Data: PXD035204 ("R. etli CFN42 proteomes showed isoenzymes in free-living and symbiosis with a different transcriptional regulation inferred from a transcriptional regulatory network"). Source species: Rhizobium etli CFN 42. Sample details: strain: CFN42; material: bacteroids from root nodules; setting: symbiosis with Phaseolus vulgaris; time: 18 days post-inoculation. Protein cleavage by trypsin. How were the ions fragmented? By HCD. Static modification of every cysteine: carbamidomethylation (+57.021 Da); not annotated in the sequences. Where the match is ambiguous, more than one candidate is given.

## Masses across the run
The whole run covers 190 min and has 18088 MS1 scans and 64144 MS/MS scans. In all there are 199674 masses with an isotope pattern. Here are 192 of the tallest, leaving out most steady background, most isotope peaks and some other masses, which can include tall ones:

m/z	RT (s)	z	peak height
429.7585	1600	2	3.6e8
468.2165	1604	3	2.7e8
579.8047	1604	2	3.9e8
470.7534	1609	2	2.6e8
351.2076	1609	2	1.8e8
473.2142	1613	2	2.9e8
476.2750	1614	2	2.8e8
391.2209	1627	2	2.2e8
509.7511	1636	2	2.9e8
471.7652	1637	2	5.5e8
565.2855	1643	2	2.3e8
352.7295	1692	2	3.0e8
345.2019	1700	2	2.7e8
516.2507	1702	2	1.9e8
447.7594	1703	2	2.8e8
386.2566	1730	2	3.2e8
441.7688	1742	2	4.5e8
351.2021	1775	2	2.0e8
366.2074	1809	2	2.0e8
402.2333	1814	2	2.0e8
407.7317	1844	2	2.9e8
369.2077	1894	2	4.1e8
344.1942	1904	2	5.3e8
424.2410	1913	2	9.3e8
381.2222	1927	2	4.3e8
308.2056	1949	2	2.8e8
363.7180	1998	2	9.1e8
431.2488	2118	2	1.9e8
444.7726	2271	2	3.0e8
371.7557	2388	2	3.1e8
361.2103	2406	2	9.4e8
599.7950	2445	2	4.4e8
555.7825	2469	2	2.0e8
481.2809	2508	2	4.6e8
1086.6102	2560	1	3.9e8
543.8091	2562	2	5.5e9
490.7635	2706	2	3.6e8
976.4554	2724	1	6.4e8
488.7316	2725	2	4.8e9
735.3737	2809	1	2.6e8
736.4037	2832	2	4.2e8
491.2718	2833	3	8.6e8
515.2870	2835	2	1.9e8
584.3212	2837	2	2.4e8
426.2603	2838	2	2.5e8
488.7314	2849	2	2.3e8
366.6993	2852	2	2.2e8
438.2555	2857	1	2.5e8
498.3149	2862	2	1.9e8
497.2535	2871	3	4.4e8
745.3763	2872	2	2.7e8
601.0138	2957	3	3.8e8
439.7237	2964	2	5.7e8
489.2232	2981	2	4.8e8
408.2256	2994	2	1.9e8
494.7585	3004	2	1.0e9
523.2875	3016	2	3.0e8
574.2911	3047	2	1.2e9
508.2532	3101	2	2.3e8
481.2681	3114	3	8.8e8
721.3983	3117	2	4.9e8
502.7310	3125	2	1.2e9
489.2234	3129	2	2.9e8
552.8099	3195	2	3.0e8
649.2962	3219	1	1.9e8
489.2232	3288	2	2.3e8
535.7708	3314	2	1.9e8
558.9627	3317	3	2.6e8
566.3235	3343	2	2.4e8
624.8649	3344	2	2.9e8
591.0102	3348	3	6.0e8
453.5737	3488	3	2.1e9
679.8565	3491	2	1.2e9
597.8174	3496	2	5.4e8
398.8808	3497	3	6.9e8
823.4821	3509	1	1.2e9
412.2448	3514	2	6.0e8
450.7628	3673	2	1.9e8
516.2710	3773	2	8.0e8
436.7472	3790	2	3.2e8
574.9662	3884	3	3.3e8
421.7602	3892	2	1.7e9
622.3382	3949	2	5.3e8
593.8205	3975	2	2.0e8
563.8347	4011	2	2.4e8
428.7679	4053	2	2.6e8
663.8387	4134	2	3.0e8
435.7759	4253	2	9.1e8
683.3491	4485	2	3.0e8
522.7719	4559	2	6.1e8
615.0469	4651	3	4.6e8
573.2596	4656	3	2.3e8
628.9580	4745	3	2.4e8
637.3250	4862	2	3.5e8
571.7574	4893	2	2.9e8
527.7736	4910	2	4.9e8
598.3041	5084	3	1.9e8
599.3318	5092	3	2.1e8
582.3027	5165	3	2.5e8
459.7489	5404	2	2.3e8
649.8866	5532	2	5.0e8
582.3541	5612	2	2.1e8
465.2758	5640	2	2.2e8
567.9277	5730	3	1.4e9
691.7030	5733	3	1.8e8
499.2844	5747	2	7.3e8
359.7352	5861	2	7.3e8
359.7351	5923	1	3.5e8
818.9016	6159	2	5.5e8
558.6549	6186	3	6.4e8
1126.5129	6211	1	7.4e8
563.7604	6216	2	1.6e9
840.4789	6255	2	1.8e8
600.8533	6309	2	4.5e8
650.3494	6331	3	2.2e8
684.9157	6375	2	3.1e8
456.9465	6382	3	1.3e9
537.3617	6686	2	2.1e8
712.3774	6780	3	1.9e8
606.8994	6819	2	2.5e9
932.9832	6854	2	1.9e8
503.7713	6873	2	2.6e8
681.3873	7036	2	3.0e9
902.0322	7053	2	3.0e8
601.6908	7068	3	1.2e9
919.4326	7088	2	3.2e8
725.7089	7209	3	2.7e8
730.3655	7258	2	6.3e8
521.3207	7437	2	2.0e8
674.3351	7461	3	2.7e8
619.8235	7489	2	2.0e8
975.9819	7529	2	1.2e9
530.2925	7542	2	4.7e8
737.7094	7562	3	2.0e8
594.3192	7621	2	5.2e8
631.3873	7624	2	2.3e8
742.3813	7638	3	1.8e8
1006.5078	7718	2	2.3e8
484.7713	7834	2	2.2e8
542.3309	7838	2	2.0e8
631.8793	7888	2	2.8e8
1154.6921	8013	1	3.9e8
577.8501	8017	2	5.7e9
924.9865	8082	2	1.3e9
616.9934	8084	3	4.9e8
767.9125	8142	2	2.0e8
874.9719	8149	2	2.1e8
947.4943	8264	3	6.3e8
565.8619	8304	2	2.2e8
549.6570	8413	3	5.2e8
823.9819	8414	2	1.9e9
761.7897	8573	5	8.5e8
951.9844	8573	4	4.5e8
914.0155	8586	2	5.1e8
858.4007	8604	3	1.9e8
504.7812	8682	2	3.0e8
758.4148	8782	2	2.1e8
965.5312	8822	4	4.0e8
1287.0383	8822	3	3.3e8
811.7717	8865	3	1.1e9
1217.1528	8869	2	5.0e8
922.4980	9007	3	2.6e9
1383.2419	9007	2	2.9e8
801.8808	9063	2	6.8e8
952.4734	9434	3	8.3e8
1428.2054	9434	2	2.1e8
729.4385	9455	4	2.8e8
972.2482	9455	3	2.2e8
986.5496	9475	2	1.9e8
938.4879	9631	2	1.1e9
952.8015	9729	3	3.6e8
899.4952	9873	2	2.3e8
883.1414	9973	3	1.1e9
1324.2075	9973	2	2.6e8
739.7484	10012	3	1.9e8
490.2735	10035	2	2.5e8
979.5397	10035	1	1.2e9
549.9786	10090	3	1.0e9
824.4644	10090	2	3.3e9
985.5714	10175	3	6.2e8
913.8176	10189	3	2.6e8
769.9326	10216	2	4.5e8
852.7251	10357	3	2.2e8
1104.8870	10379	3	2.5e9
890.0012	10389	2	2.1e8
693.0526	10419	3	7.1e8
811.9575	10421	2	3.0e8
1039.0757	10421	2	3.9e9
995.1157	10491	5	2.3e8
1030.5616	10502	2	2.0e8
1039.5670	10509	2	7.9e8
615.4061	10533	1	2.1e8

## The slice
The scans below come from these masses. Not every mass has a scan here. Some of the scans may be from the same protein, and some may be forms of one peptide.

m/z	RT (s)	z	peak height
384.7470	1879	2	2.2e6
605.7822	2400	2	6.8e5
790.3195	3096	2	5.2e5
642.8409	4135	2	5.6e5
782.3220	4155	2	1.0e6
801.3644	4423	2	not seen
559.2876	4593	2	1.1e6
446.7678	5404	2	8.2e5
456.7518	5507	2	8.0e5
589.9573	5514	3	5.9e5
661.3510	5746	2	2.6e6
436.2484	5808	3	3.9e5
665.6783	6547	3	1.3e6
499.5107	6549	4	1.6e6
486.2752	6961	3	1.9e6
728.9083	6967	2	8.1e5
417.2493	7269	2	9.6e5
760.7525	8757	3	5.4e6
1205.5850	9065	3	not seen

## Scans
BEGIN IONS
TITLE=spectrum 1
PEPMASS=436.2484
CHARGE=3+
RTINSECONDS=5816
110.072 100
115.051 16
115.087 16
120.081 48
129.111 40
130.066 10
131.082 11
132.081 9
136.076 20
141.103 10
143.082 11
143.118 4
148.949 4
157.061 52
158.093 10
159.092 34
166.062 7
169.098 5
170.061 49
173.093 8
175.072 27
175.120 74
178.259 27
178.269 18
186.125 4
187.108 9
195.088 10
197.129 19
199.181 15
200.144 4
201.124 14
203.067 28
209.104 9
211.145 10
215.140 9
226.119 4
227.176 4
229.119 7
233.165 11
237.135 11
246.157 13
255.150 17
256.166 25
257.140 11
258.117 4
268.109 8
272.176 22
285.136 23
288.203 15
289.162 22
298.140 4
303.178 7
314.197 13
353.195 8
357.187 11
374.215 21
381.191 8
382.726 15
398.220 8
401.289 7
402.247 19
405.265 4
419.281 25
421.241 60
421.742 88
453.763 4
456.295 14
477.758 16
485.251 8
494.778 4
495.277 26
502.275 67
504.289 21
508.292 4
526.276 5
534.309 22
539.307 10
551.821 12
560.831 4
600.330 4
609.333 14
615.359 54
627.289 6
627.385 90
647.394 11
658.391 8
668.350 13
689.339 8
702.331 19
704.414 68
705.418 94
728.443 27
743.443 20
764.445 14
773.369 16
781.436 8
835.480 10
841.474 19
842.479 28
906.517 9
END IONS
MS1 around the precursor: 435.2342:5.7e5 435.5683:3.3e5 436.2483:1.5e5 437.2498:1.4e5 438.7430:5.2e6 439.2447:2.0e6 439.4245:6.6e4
Sequence: WLTAAHPEILR (prob. 0.99)
Protein: Beta-galactosidase (lacZ1, Q2K6V9)
Peak identities: y1 (175.120); y2 (288.203); y3 (401.289); y5 (627.385); y5++ (314.197); y6 (764.445); y6++ (382.726); y7 (835.480); y8 (906.517); y8++ (453.763); y9++ (504.289); y10++ (560.831); y1-NH3 (158.093); y6-NH3++ (374.215); y9-H2O++ (495.277); y10-H2O++ (551.821); a2 (272.176); int. TAAH (381.191); imm. H (110.072); imm. W (159.092)

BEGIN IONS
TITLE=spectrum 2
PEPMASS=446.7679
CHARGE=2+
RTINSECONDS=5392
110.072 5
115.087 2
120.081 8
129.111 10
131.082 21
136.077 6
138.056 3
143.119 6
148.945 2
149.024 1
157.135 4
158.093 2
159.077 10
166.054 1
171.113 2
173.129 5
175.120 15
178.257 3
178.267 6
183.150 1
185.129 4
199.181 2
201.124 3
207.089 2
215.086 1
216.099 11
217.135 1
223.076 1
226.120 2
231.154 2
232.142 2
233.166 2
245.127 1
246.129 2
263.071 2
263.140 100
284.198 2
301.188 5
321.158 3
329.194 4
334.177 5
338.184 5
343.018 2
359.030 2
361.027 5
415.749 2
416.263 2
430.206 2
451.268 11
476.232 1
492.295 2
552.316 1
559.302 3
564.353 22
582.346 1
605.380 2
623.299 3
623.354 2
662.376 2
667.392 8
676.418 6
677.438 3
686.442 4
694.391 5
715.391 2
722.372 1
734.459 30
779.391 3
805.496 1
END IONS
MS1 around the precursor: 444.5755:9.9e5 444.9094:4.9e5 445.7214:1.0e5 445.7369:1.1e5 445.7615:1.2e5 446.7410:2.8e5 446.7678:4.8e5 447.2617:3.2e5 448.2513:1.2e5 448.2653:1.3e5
Sequence: SAGLLIYR (prob. 0.99)
Protein: NTP pyrophosphohydrolase protein (RHE_PF00086, Q2JZK7)
Peak identities: y1 (175.120); y2 (338.184); y3 (451.268); y4 (564.353); y5 (677.438); y6 (734.459); y7 (805.496); b2 (159.077); b3 (216.099); y1-NH3 (158.093); y2-NH3 (321.158); a2 (131.082); int. GLL (284.198); imm. Y (136.077)

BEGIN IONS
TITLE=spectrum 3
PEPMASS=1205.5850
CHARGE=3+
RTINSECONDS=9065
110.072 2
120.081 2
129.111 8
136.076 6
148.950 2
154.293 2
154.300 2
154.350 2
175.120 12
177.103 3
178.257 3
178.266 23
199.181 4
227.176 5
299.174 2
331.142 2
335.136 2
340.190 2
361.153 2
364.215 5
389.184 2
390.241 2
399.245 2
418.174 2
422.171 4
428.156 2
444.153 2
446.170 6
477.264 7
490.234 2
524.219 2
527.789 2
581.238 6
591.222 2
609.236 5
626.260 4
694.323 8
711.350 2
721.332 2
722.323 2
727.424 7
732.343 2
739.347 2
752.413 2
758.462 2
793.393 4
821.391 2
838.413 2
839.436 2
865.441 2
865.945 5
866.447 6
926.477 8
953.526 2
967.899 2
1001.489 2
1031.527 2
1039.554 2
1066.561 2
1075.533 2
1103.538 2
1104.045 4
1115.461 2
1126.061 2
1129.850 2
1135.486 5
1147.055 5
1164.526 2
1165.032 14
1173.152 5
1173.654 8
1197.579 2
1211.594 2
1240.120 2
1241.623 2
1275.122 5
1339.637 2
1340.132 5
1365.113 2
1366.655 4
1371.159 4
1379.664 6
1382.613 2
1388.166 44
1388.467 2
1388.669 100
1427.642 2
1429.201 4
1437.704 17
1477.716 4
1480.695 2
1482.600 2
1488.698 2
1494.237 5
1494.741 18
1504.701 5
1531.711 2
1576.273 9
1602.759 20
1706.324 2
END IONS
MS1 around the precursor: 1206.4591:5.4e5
Sequence: GFSGNYIVPEQQSGFGSQPGFCTLTPEPGELRR picked at isotope +2 (prob. 0.90)
Protein: Beta-galactosidase (lacZ1, Q2K6V9)
Peak identities: y1 (175.120); y6 (727.424); y6++ (364.215); y8 (953.526); y8++ (477.264); y9++ (527.789); y15++ (865.441); y18++ (1001.489); y20++ (1103.538); y21++ (1147.055); y23++ (1275.122); y24++ (1339.637); y25++ (1388.166); y26++ (1437.704); y27++ (1494.237); b6 (626.260); b7 (739.347); b8 (838.413); y7-NH3 (839.436); y25-NH3++ (1379.664); y26-NH3++ (1429.201); b4-H2O (331.142); b5-NH3 (446.170); b6-NH3 (609.236); b7-H2O (721.332); b7-NH3 (722.323); b8-NH3 (821.391); a2 (177.103); a7 (711.350); int. GNY (335.136); int. SGNY (422.171); imm. F (120.081); imm. Y (136.076); y15++ 13C (865.945); y15++ 13C2 (866.447); y20++ 13C (1104.045); y24++ 13C (1340.132); y25++ 13C (1388.669); y27++ 13C (1494.741)

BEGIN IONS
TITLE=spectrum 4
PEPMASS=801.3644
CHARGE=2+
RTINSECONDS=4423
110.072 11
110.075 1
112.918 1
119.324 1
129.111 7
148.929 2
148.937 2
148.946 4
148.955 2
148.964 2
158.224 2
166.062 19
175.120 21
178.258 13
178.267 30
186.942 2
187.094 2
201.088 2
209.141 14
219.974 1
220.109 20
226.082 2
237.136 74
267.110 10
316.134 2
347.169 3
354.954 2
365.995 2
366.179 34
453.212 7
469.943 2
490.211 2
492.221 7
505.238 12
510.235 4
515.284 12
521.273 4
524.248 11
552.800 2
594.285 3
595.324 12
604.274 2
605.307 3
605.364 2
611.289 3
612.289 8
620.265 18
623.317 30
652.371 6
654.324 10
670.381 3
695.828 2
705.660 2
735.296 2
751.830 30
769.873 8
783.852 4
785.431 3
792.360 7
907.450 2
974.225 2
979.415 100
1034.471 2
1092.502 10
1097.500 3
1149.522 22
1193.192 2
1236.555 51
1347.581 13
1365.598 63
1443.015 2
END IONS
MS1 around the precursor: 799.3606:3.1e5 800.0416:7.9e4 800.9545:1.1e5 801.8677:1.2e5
Sequence: VHESGLPFDDASGDR (prob. 0.99)
Protein: Probable uracil-DNA glycosylase protein (RHE_CH02439, Q2K7H0)
Peak identities: y1 (175.120); y3 (347.169); y5 (505.238); y6 (620.265); y7 (735.296); y9 (979.415); y9++ (490.211); y10 (1092.502); y11 (1149.522); y12 (1236.555); y13 (1365.598); y14++ (751.830); b2 (237.136); b3 (366.179); b4 (453.212); b5 (510.235); b6 (623.317); b10 (1097.500); y13-H2O (1347.581); b5-H2O (492.221); b6-H2O (605.307); a2 (209.141); a6 (595.324); parent-H2O++ (792.360); int. HE (267.110); imm. H (110.072)

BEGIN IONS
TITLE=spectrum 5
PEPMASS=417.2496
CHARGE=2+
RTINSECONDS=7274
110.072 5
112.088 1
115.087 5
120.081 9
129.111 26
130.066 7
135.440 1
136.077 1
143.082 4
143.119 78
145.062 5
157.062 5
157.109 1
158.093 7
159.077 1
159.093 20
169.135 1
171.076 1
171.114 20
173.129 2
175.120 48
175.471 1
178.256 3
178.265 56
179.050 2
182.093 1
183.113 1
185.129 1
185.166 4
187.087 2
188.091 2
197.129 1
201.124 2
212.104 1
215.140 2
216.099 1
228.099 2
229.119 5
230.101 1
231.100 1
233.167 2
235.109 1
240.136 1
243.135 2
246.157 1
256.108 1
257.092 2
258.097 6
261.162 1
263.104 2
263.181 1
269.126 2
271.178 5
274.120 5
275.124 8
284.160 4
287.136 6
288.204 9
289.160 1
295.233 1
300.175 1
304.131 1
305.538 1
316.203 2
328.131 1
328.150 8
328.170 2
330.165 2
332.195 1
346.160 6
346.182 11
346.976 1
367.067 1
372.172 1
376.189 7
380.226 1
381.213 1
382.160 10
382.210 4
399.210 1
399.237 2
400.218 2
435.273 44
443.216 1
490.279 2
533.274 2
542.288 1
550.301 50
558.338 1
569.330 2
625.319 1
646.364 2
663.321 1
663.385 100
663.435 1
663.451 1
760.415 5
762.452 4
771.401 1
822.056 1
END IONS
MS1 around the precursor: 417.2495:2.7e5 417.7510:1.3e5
Sequence: AVIDFLR (prob. 0.95)
Protein: HTH-type transcriptional regulator TtuA (RHE_PE00273, Q2K0R3)
Peak identities: y1 (175.120); y2 (288.204); y3 (435.273); y4 (550.301); y5 (663.385); y5++ (332.195); y6 (762.452); b2 (171.114); y1-H2O (157.109); y1-NH3 (158.093); y2-NH3 (271.178); y4-NH3 (533.274); y5-NH3 (646.364); b4-H2O (381.213); a2 (143.119); int. ID-CO (201.124); int. ID (229.119); int. FL-CO (233.167); int. DF-CO (235.109); int. FL (261.162); int. DF (263.104); int. IDF (376.189); imm. R-NH3 (112.088); imm. F (120.081)

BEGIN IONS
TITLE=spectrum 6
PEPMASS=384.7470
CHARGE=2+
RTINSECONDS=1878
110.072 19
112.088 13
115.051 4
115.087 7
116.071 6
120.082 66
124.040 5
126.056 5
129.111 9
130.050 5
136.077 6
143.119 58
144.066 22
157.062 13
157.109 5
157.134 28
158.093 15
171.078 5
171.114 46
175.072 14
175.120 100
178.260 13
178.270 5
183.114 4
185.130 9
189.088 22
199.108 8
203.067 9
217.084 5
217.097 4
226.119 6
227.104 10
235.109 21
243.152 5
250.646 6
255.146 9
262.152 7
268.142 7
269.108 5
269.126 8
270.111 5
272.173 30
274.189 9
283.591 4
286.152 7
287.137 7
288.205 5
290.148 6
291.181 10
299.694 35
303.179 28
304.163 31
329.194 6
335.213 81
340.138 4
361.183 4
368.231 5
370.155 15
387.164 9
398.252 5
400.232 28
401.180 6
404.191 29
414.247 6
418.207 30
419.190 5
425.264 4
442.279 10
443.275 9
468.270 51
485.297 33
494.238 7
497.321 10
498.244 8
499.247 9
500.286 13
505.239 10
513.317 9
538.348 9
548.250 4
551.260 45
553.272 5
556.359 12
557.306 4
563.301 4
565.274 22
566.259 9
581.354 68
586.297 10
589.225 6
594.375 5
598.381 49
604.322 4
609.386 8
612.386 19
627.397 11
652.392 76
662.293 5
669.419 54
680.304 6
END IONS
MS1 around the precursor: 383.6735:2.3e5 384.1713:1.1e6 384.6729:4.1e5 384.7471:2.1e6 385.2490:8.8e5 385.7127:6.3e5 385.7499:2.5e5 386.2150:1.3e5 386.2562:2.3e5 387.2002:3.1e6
Sequence: VALGRPR (prob. 0.60)
Peak identities: y1 (175.120); y2 (272.173); y4 (485.297); y4++ (243.152); y5 (598.381); y5++ (299.694); y6 (669.419); y6++ (335.213); b2 (171.114); b5 (497.321); b6 (594.375); y1-H2O (157.109); y1-NH3 (158.093); y2-NH3 (255.146); y4-NH3 (468.270); y5-NH3 (581.354); y5-NH3++ (291.181); y6-NH3 (652.392); a2 (143.119); int. AL-CO (157.134); int. AL (185.130); int. ALGR (398.252); imm. R-NH3 (112.088)

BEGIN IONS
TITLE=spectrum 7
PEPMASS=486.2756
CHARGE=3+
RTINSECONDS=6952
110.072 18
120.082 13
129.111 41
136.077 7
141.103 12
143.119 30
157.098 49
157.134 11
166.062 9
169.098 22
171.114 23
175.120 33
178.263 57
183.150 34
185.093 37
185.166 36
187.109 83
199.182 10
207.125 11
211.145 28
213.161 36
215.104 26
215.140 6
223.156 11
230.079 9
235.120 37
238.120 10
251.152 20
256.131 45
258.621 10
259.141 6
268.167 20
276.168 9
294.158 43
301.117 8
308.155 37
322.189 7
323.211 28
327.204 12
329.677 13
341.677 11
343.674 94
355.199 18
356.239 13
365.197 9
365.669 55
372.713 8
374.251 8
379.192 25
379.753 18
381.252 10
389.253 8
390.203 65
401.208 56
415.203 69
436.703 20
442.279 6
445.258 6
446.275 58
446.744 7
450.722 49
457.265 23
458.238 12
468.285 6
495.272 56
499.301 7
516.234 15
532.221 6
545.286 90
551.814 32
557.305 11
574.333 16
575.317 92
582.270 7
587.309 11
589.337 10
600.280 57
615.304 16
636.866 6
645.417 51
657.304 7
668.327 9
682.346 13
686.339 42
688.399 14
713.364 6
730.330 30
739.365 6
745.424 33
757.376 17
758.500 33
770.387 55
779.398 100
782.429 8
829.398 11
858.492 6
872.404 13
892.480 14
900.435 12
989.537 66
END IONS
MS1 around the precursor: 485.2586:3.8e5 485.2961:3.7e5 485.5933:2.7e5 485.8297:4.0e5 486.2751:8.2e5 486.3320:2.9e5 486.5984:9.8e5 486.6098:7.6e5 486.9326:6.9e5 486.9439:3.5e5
Sequence: SPAVLPLPHPSWR (prob. 0.99)
Protein: Probable uracil-DNA glycosylase protein (RHE_CH02439, Q2K7H0)
Peak identities: y1 (175.120); y4 (545.286); y5 (682.346); y5++ (341.677); y6 (779.398); y6++ (390.203); y7 (892.480); y7++ (446.744); y8 (989.537); y8++ (495.272); y9++ (551.814); y11++ (636.866); y12+++ (457.265); b2 (185.093); b3 (256.131); b4 (355.199); b5 (468.285); b3-H2O (238.120); a2 (157.098); a4 (327.204); int. PAV (268.167); int. PAVL (381.252); int. PLPH (445.258); imm. H (110.072)
Probably co-isolated: HIAYDIGIEGLTR, charge 3, m/z 486.60; its peaks: b2 (251.152); y2 (276.168); b3 (322.189); y3 (389.253); y4 (446.275); y5 (575.317); b5 (600.280); y6 (688.399); b6 (713.364); y7 (745.424); b7 (770.387)

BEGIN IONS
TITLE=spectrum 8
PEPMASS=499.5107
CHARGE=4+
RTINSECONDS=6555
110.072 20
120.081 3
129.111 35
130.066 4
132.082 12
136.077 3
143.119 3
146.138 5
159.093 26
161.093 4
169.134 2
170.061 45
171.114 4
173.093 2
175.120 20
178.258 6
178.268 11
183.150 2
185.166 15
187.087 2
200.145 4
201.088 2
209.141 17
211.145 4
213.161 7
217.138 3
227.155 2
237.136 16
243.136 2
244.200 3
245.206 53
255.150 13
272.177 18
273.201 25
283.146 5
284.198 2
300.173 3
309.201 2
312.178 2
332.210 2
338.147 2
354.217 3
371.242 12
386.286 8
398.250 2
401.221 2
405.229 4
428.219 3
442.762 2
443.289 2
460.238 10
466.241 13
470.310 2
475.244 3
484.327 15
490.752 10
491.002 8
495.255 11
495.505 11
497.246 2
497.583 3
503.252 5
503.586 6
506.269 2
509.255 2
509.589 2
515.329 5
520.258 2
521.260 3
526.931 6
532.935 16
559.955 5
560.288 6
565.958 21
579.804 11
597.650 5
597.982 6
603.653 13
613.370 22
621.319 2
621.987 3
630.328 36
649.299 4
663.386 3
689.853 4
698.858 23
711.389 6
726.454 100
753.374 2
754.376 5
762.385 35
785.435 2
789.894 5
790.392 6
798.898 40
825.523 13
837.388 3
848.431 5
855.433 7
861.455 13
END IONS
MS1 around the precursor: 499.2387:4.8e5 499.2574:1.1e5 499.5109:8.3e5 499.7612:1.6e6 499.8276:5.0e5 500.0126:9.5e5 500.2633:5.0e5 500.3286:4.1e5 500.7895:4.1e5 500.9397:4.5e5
Sequence: WLVAEHTFRPPWYHR (prob. 0.99)
Protein: Homogentisate 1,2-dioxygenase (hmgA, Q2K9E5)
Peak identities: y1 (175.120); y2 (312.178); y3 (475.244); y6 (855.433); y6++ (428.219); y7++ (506.269); y8++ (579.804); y9++ (630.328); y10++ (698.858); y10+++ (466.241); y11+++ (509.255); y12++ (798.898); y12+++ (532.935); y13++ (848.431); y13+++ (565.958); y14+++ (603.653); b2 (300.173); y9-H2O++ (621.319); y10-H2O++ (689.853); y11-H2O++ (754.376); y12-H2O++ (789.894); y12-NH3++ (790.392); a2 (272.177); a3 (371.242); parent-NH3++++ (495.255); int. LVA (284.198); int. AEH (338.147); int. TFR (405.229); imm. H (110.072); imm. F (120.081); imm. Y (136.077); imm. W (159.093); parent-NH3++++ 13C (495.505); y11+++ 13C (509.589)

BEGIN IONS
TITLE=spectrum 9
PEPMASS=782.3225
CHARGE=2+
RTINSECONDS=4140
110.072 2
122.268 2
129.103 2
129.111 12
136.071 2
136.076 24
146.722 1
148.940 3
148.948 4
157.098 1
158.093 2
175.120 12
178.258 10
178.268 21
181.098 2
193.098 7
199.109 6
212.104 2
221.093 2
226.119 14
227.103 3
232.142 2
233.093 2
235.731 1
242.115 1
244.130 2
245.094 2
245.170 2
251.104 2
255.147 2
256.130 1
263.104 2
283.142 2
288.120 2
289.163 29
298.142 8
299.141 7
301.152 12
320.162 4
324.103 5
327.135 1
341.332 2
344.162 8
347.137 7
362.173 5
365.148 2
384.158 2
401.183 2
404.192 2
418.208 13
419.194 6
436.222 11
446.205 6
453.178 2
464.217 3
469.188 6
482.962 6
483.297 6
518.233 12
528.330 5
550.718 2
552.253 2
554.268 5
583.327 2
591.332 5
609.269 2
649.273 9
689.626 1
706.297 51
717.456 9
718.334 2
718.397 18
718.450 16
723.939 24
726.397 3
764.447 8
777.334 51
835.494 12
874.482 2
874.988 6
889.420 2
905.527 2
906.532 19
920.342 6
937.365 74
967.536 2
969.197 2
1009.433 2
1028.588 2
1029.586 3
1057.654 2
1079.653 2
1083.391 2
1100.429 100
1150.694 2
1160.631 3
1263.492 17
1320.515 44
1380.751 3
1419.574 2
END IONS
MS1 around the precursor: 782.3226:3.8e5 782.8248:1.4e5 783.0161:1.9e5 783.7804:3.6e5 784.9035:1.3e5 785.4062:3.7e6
Sequence: GSVGYYCAGMNDGGR (prob. 0.99)
Protein: Formyl-methanofuran dehydrogenase domain 3 protein (glxC, Q2JZV6)
Peak identities: y1 (175.120); y2 (232.142); y3 (289.163); y4 (404.192); y5 (518.233); y6 (649.273); y7 (706.297); y8 (777.334); y9 (937.365); y9++ (469.188); y10 (1100.429); y10++ (550.718); y11 (1263.492); y12 (1320.515); y13 (1419.574); b3 (244.130); b4 (301.152); b5 (464.217); y1-NH3 (158.093); y9-NH3 (920.342); b3-H2O (226.119); b4-H2O (283.142); b5-H2O (446.205); b6-H2O (609.269); a5 (436.222); int. VG-CO (129.103); int. VG (157.098); int. GY-CO (193.098); int. GY (221.093); int. YY-CO (299.141); int. VGY (320.162); int. YC (324.103); int. YY (327.135); int. GYY (384.158); imm. Y (136.076)

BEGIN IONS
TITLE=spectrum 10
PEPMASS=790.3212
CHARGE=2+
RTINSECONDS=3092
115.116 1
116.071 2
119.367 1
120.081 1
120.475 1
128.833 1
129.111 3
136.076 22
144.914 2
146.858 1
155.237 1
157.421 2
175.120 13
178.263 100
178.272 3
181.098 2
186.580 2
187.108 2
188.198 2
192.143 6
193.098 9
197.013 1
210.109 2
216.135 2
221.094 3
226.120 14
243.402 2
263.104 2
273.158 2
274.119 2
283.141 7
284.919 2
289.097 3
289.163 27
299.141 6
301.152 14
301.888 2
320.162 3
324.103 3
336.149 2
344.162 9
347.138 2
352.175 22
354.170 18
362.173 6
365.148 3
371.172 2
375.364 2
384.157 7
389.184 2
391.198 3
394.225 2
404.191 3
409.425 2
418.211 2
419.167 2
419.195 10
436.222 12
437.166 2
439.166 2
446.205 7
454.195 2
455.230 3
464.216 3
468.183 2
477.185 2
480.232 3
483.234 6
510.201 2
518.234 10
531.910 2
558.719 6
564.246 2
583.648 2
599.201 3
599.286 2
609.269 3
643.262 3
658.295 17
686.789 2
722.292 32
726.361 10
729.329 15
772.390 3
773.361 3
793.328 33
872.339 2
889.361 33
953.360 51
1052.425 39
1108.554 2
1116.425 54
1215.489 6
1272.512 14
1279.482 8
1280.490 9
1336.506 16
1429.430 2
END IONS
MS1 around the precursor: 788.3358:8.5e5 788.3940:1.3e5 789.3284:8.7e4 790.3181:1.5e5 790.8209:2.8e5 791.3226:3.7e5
Relative to scan 9, the neutral mass is about 16.00 Da heavier. Recurring here: that scan's b4, b5, y1, y3, y4 and y5. Moved by the same mass, divided by the ion's charge: scan 9's y7 to 722.292, y8 to 793.328, y9 to 953.360, y9++ to 477.185, y10 to 1116.425.
Sequence: GSVGYYCAGM[Oxidation]NDGGR (prob. 0.99)
Protein: Formyl-methanofuran dehydrogenase domain 3 protein (glxC, Q2JZV6)
Peak identities: y1 (175.120); y3 (289.163); y4 (404.191); y5 (518.234); y7 (722.292); y8 (793.328); y9 (953.360); y9++ (477.185); y10 (1116.425); y10++ (558.719); y11 (1279.482); y12 (1336.506); b4 (301.152); b5 (464.216); y7-CH4SO (658.295); y8-CH4SO (729.329); y9-CH4SO (889.361); y9-H2O++ (468.183); y10-CH4SO (1052.425); y11-CH4SO (1215.489); y12-CH4SO (1272.512); b3-H2O (226.120); b4-H2O (283.141); b5-H2O (446.205); b6-H2O (609.269); a3 (216.135); a4 (273.158); a5 (436.222); int. SV (187.108); int. GY-CO (193.098); int. GY (221.094); int. CAG (289.097); int. VGY (320.162); int. YC (324.103); int. GYY (384.157); imm. Y (136.076); y11 13C (1280.490)

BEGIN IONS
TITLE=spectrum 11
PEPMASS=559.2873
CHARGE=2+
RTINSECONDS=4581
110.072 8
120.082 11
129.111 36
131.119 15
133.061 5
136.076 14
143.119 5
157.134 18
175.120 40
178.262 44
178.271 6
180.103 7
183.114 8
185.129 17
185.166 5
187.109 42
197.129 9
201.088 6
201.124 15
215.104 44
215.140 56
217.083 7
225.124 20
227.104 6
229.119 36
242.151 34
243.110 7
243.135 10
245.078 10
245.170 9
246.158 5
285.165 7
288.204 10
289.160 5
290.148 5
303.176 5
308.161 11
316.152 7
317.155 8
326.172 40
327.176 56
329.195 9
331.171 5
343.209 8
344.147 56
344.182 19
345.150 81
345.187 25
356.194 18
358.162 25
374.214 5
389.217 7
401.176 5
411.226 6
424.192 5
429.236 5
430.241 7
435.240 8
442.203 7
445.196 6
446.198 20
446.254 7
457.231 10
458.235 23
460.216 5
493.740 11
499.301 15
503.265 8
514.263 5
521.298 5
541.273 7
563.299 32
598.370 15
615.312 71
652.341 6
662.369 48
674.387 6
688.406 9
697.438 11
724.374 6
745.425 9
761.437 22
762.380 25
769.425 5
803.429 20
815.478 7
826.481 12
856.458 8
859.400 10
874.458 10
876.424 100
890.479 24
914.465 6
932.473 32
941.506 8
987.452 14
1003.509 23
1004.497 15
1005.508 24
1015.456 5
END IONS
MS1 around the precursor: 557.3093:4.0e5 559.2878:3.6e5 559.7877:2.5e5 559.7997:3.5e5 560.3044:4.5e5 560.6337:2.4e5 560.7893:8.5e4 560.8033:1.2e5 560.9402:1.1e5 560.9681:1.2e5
Sequence: IQNFPEVDR (prob. 0.99)
Protein: NTP pyrophosphohydrolase protein (RHE_PF00086, Q2JZK7)
Peak identities: y1 (175.120); y2 (290.148); y3 (389.217); y5 (615.312); y5++ (308.161); y6 (762.380); y7 (876.424); b2 (242.151); b3 (356.194); b4 (503.265); y7-NH3 (859.400); y8-NH3 (987.452); y8-H2O++ (493.740); b2-NH3 (225.124); int. PEV (326.172); int. EVD (344.147); imm. F (120.082)
Probably co-isolated: LDEVVQM[Oxidation]IR, charge 2, m/z 559.80; its peaks: b2 (229.119); y2 (288.204); b3 (358.162); y3 (435.240); b4 (457.231); y4 (563.299); y5 (662.369); y6 (761.437); y7 (890.479); y8 (1005.508)

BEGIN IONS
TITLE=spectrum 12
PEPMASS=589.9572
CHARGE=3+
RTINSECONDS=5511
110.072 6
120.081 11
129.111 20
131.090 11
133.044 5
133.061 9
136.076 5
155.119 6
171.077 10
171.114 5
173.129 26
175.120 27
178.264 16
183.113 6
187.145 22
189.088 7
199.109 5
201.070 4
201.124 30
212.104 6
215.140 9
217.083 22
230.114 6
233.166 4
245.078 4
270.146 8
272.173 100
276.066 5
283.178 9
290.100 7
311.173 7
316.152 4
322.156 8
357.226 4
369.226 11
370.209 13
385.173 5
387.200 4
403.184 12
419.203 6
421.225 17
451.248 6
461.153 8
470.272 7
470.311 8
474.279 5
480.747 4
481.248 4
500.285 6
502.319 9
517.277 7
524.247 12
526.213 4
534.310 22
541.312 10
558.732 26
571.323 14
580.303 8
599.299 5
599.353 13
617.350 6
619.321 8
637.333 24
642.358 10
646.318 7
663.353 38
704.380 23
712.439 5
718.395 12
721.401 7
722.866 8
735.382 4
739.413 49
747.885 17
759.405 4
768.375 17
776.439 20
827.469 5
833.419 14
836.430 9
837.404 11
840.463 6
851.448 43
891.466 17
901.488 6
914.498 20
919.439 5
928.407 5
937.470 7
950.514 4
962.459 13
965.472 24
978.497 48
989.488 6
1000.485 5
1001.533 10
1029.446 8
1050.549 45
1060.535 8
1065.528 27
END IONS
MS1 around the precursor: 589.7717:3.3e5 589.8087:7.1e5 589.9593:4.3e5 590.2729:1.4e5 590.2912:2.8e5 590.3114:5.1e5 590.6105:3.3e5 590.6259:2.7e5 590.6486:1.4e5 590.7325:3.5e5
Sequence: HGIDTIMCTPTATPPR (prob. 0.99)
Protein: Beta-galactosidase (lacZ1, Q2K6V9)
Peak identities: y1 (175.120); y2 (272.173); y3 (369.226); y4 (470.272); y5 (541.312); y6 (642.358); y7 (739.413); y7++ (370.209); y8 (840.463); y9 (1000.485); b4++ (212.104); b5 (524.247); b6 (637.333); b7 (768.375); b8 (928.407); b9 (1029.446); y7-H2O (721.401); b6-H2O (619.321); int. PTA (270.146); imm. H (110.072); imm. C(cam) (133.044)
Probably co-isolated: LSSDLEIVM[Oxidation]R, charge 2, m/z 589.81; its peaks: b2 (201.124); y2 (322.156); b4 (403.184); y3 (421.225); y4 (534.310); y5 (663.353); y6 (776.439); y7 (891.466); y8 (978.497); y9 (1065.528)

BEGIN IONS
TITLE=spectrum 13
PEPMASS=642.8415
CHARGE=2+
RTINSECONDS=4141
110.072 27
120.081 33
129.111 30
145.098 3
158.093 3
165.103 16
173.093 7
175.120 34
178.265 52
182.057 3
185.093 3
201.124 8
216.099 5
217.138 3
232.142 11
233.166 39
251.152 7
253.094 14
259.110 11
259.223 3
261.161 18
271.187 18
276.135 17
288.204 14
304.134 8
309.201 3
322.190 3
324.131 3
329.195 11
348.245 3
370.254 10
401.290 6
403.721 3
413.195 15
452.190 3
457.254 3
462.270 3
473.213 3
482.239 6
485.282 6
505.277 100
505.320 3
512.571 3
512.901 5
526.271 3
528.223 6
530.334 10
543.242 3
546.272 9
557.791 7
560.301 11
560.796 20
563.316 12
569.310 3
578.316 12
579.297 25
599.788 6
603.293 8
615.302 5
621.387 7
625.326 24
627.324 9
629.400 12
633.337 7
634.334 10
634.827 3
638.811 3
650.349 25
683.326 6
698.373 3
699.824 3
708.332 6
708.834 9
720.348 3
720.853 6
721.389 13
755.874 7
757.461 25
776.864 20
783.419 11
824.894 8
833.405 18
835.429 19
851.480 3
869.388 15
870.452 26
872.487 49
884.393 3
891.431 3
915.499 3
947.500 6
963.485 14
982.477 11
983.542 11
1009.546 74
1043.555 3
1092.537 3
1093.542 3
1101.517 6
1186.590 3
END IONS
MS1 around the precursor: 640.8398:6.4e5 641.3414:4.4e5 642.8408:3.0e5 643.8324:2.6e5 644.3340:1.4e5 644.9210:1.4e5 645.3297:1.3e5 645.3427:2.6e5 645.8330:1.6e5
Sequence: FQHDQVEILR (prob. 0.99)
Protein: Beta-galactosidase (lacZ1, Q2K6V9)
Peak identities: y1 (175.120); y2 (288.204); y3 (401.290); y4 (530.334); y5 (629.400); y6 (757.461); y7 (872.487); y8 (1009.546); y8++ (505.277); y9++ (569.310); b2 (276.135); b3 (413.195); b4 (528.223); b7 (884.393); y1-NH3 (158.093); y9-H2O++ (560.301); y9-NH3++ (560.796); b2-NH3 (259.110); b9-NH3 (1093.542); parent-NH3++ (634.334); int. HD (253.094); imm. H (110.072); imm. F (120.081)
Probably co-isolated: TAMLSGVSHDLR, charge 2, m/z 643.83; its peaks: b2 (173.093); b3 (304.134); y5 (627.324); y7 (783.419); y8 (870.452)

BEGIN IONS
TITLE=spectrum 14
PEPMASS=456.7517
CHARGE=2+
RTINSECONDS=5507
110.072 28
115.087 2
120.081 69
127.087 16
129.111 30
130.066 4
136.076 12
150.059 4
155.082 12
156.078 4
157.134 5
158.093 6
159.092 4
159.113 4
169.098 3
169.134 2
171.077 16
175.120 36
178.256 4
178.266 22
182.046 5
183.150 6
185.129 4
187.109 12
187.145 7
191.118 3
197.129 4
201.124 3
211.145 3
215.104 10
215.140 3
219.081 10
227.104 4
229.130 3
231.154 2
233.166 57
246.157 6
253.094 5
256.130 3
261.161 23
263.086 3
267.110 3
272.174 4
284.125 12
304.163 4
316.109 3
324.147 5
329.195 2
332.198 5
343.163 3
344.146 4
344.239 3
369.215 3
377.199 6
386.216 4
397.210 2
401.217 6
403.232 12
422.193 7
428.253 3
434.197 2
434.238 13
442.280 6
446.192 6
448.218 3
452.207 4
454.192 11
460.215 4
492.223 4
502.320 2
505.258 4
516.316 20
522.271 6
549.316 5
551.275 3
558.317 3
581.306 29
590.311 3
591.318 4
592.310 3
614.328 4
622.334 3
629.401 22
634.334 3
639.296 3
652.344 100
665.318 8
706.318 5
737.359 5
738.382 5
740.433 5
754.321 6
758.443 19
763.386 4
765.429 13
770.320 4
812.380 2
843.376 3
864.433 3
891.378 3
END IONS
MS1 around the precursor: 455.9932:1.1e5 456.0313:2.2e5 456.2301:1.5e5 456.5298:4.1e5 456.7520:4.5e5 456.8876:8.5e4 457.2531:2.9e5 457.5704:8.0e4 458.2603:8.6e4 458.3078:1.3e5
Sequence: FLAFSTAR (prob. 0.99)
Protein: Beta-galactosidase (lacZ1, Q2K6V9)
Peak identities: y1 (175.120); y2 (246.157); y4 (434.238); y5 (581.306); y6 (652.344); y7 (765.429); b2 (261.161); b3 (332.198); b7 (738.382); y1-NH3 (158.093); y2-NH3 (229.130); y3-H2O (329.195); y6-H2O (634.334); a2 (233.166); int. LA-CO (157.134); int. LA (185.129); imm. F (120.081)

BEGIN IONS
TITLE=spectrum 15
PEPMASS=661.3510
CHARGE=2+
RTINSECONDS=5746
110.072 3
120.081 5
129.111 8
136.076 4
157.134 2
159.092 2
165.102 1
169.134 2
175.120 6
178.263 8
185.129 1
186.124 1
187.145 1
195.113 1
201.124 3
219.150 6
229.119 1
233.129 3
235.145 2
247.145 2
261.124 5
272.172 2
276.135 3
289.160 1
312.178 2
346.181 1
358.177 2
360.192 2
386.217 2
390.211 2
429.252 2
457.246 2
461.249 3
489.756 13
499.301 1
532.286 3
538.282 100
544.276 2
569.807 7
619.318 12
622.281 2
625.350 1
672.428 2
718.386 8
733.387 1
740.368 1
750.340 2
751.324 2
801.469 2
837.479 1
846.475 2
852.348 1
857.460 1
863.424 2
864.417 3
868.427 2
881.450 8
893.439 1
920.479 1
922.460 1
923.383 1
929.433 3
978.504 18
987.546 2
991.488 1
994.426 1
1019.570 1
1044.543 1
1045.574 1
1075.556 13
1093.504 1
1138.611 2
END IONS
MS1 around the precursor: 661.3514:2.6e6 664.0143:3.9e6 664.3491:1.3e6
Sequence: FVPPYVSAAGSAR (prob. 0.99)
Protein: HTH-type transcriptional regulator TtuA (RHE_PE00273, Q2K0R3)
Peak identities: y1 (175.120); y4 (390.211); y5 (461.249); y6 (532.286); y7 (619.318); y8 (718.386); y9 (881.450); y10 (978.504); y10++ (489.756); y11 (1075.556); y11++ (538.282); b2 (247.145); y9-NH3 (864.417); a2 (219.150); int. PP (195.113); int. PY-CO (233.129); int. PY (261.124); int. PPY (358.177); int. PYV (360.192); int. VPPY (457.246); int. PPYVS (544.276); imm. F (120.081); imm. Y (136.076)

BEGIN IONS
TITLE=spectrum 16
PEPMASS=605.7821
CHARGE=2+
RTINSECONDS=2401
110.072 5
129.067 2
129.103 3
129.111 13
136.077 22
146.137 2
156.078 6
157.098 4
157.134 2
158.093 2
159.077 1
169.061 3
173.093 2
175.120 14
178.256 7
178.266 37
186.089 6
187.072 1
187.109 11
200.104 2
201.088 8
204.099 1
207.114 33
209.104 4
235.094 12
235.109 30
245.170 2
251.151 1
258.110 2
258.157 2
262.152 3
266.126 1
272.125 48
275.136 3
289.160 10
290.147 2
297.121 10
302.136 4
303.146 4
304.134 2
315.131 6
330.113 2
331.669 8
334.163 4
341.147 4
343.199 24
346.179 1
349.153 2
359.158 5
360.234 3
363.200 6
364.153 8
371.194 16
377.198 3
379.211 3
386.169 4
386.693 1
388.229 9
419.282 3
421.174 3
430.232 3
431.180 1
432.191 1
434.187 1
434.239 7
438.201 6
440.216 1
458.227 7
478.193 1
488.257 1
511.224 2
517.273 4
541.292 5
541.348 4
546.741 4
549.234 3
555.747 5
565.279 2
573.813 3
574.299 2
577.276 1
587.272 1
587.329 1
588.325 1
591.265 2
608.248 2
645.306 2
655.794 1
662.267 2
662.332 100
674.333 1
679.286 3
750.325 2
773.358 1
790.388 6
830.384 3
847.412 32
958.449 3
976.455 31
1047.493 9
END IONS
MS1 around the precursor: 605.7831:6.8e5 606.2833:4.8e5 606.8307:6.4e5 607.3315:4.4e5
Sequence: YAEGQPMATSR (prob. 0.99)
Protein: Beta-galactosidase (lacZ1, Q2K6V9)
Peak identities: y1 (175.120); y2 (262.152); y3 (363.200); y4 (434.239); y5 (565.279); y6 (662.332); y6++ (331.669); y7 (790.388); y8 (847.412); y9 (976.455); y10 (1047.493); b2 (235.109); b3 (364.153); b4 (421.174); b5 (549.234); y1-NH3 (158.093); y6-NH3 (645.306); y7-NH3 (773.358); y7-H2O++ (386.693); y8-NH3 (830.384); y9-H2O (958.449); a2 (207.114); int. EG-CO (159.077); int. EG-H2O (169.061); int. AT (173.093); int. GQ (186.089); int. EG (187.072); int. AE (201.088); int. AEG (258.110); int. EGQ-H2O (297.121); int. MAT (304.134); int. EGQ (315.131); int. AEGQ (386.169); imm. Y (136.077)

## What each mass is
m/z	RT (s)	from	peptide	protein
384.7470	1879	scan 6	VALGRPR (uncertain)	-
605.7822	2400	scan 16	YAEGQPMATSR	lacZ1
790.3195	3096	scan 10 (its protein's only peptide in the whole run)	GSVGYYCAGM[Oxidation]NDGGR	glxC (rests on one peptide)
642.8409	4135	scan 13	FQHDQVEILR	lacZ1
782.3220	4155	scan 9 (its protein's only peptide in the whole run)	GSVGYYCAGMNDGGR	glxC (rests on one peptide)
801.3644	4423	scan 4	VHESGLPFDDASGDR	Probable uracil-DNA glycosylase protein (Q2K7H0)
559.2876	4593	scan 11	IQNFPEVDR	NTP pyrophosphohydrolase protein (Q2JZK7)
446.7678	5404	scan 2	SAGLLIYR	NTP pyrophosphohydrolase protein (Q2JZK7)
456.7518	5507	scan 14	FLAFSTAR	lacZ1
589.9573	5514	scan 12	HGIDTIMCTPTATPPR	lacZ1
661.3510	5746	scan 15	FVPPYVSAAGSAR	HTH-type transcriptional regulator TtuA (Q2K0R3)
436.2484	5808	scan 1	WLTAAHPEILR	lacZ1
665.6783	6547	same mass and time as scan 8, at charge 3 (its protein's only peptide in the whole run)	WLVAEHTFRPPWYHR	hmgA (rests on one peptide)
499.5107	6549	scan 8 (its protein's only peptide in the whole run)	WLVAEHTFRPPWYHR	hmgA (rests on one peptide)
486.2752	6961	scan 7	SPAVLPLPHPSWR	Probable uracil-DNA glycosylase protein (Q2K7H0)
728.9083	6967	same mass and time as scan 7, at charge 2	SPAVLPLPHPSWR	Probable uracil-DNA glycosylase protein (Q2K7H0)
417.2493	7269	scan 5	AVIDFLR	HTH-type transcriptional regulator TtuA (Q2K0R3)
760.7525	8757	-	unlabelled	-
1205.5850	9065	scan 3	GFSGNYIVPEQQSGFGSQPGFCTLTPEPGELRR picked at isotope +2	lacZ1

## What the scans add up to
- Scans 1, 3, 12, 13, 14 and 16: 6 peptides of Beta-galactosidase (lacZ1, Q2K6V9). These scans cover residues 31-57, 181-198, 260-292 and 549-559 of its 661 residues.
- Scans 2 and 11: 2 peptides of NTP pyrophosphohydrolase protein (RHE_PF00086, Q2JZK7). These scans cover residues 5-12 and 117-125 of its 157 residues.
- Scans 4 and 7: 2 peptides of Probable uracil-DNA glycosylase protein (RHE_CH02439, Q2K7H0). These scans cover residues 59-73 and 170-182 of its 210 residues.
- Scans 5 and 15: 2 peptides of HTH-type transcriptional regulator TtuA (RHE_PE00273, Q2K0R3). These scans cover residues 283-289 and 299-311 of its 317 residues.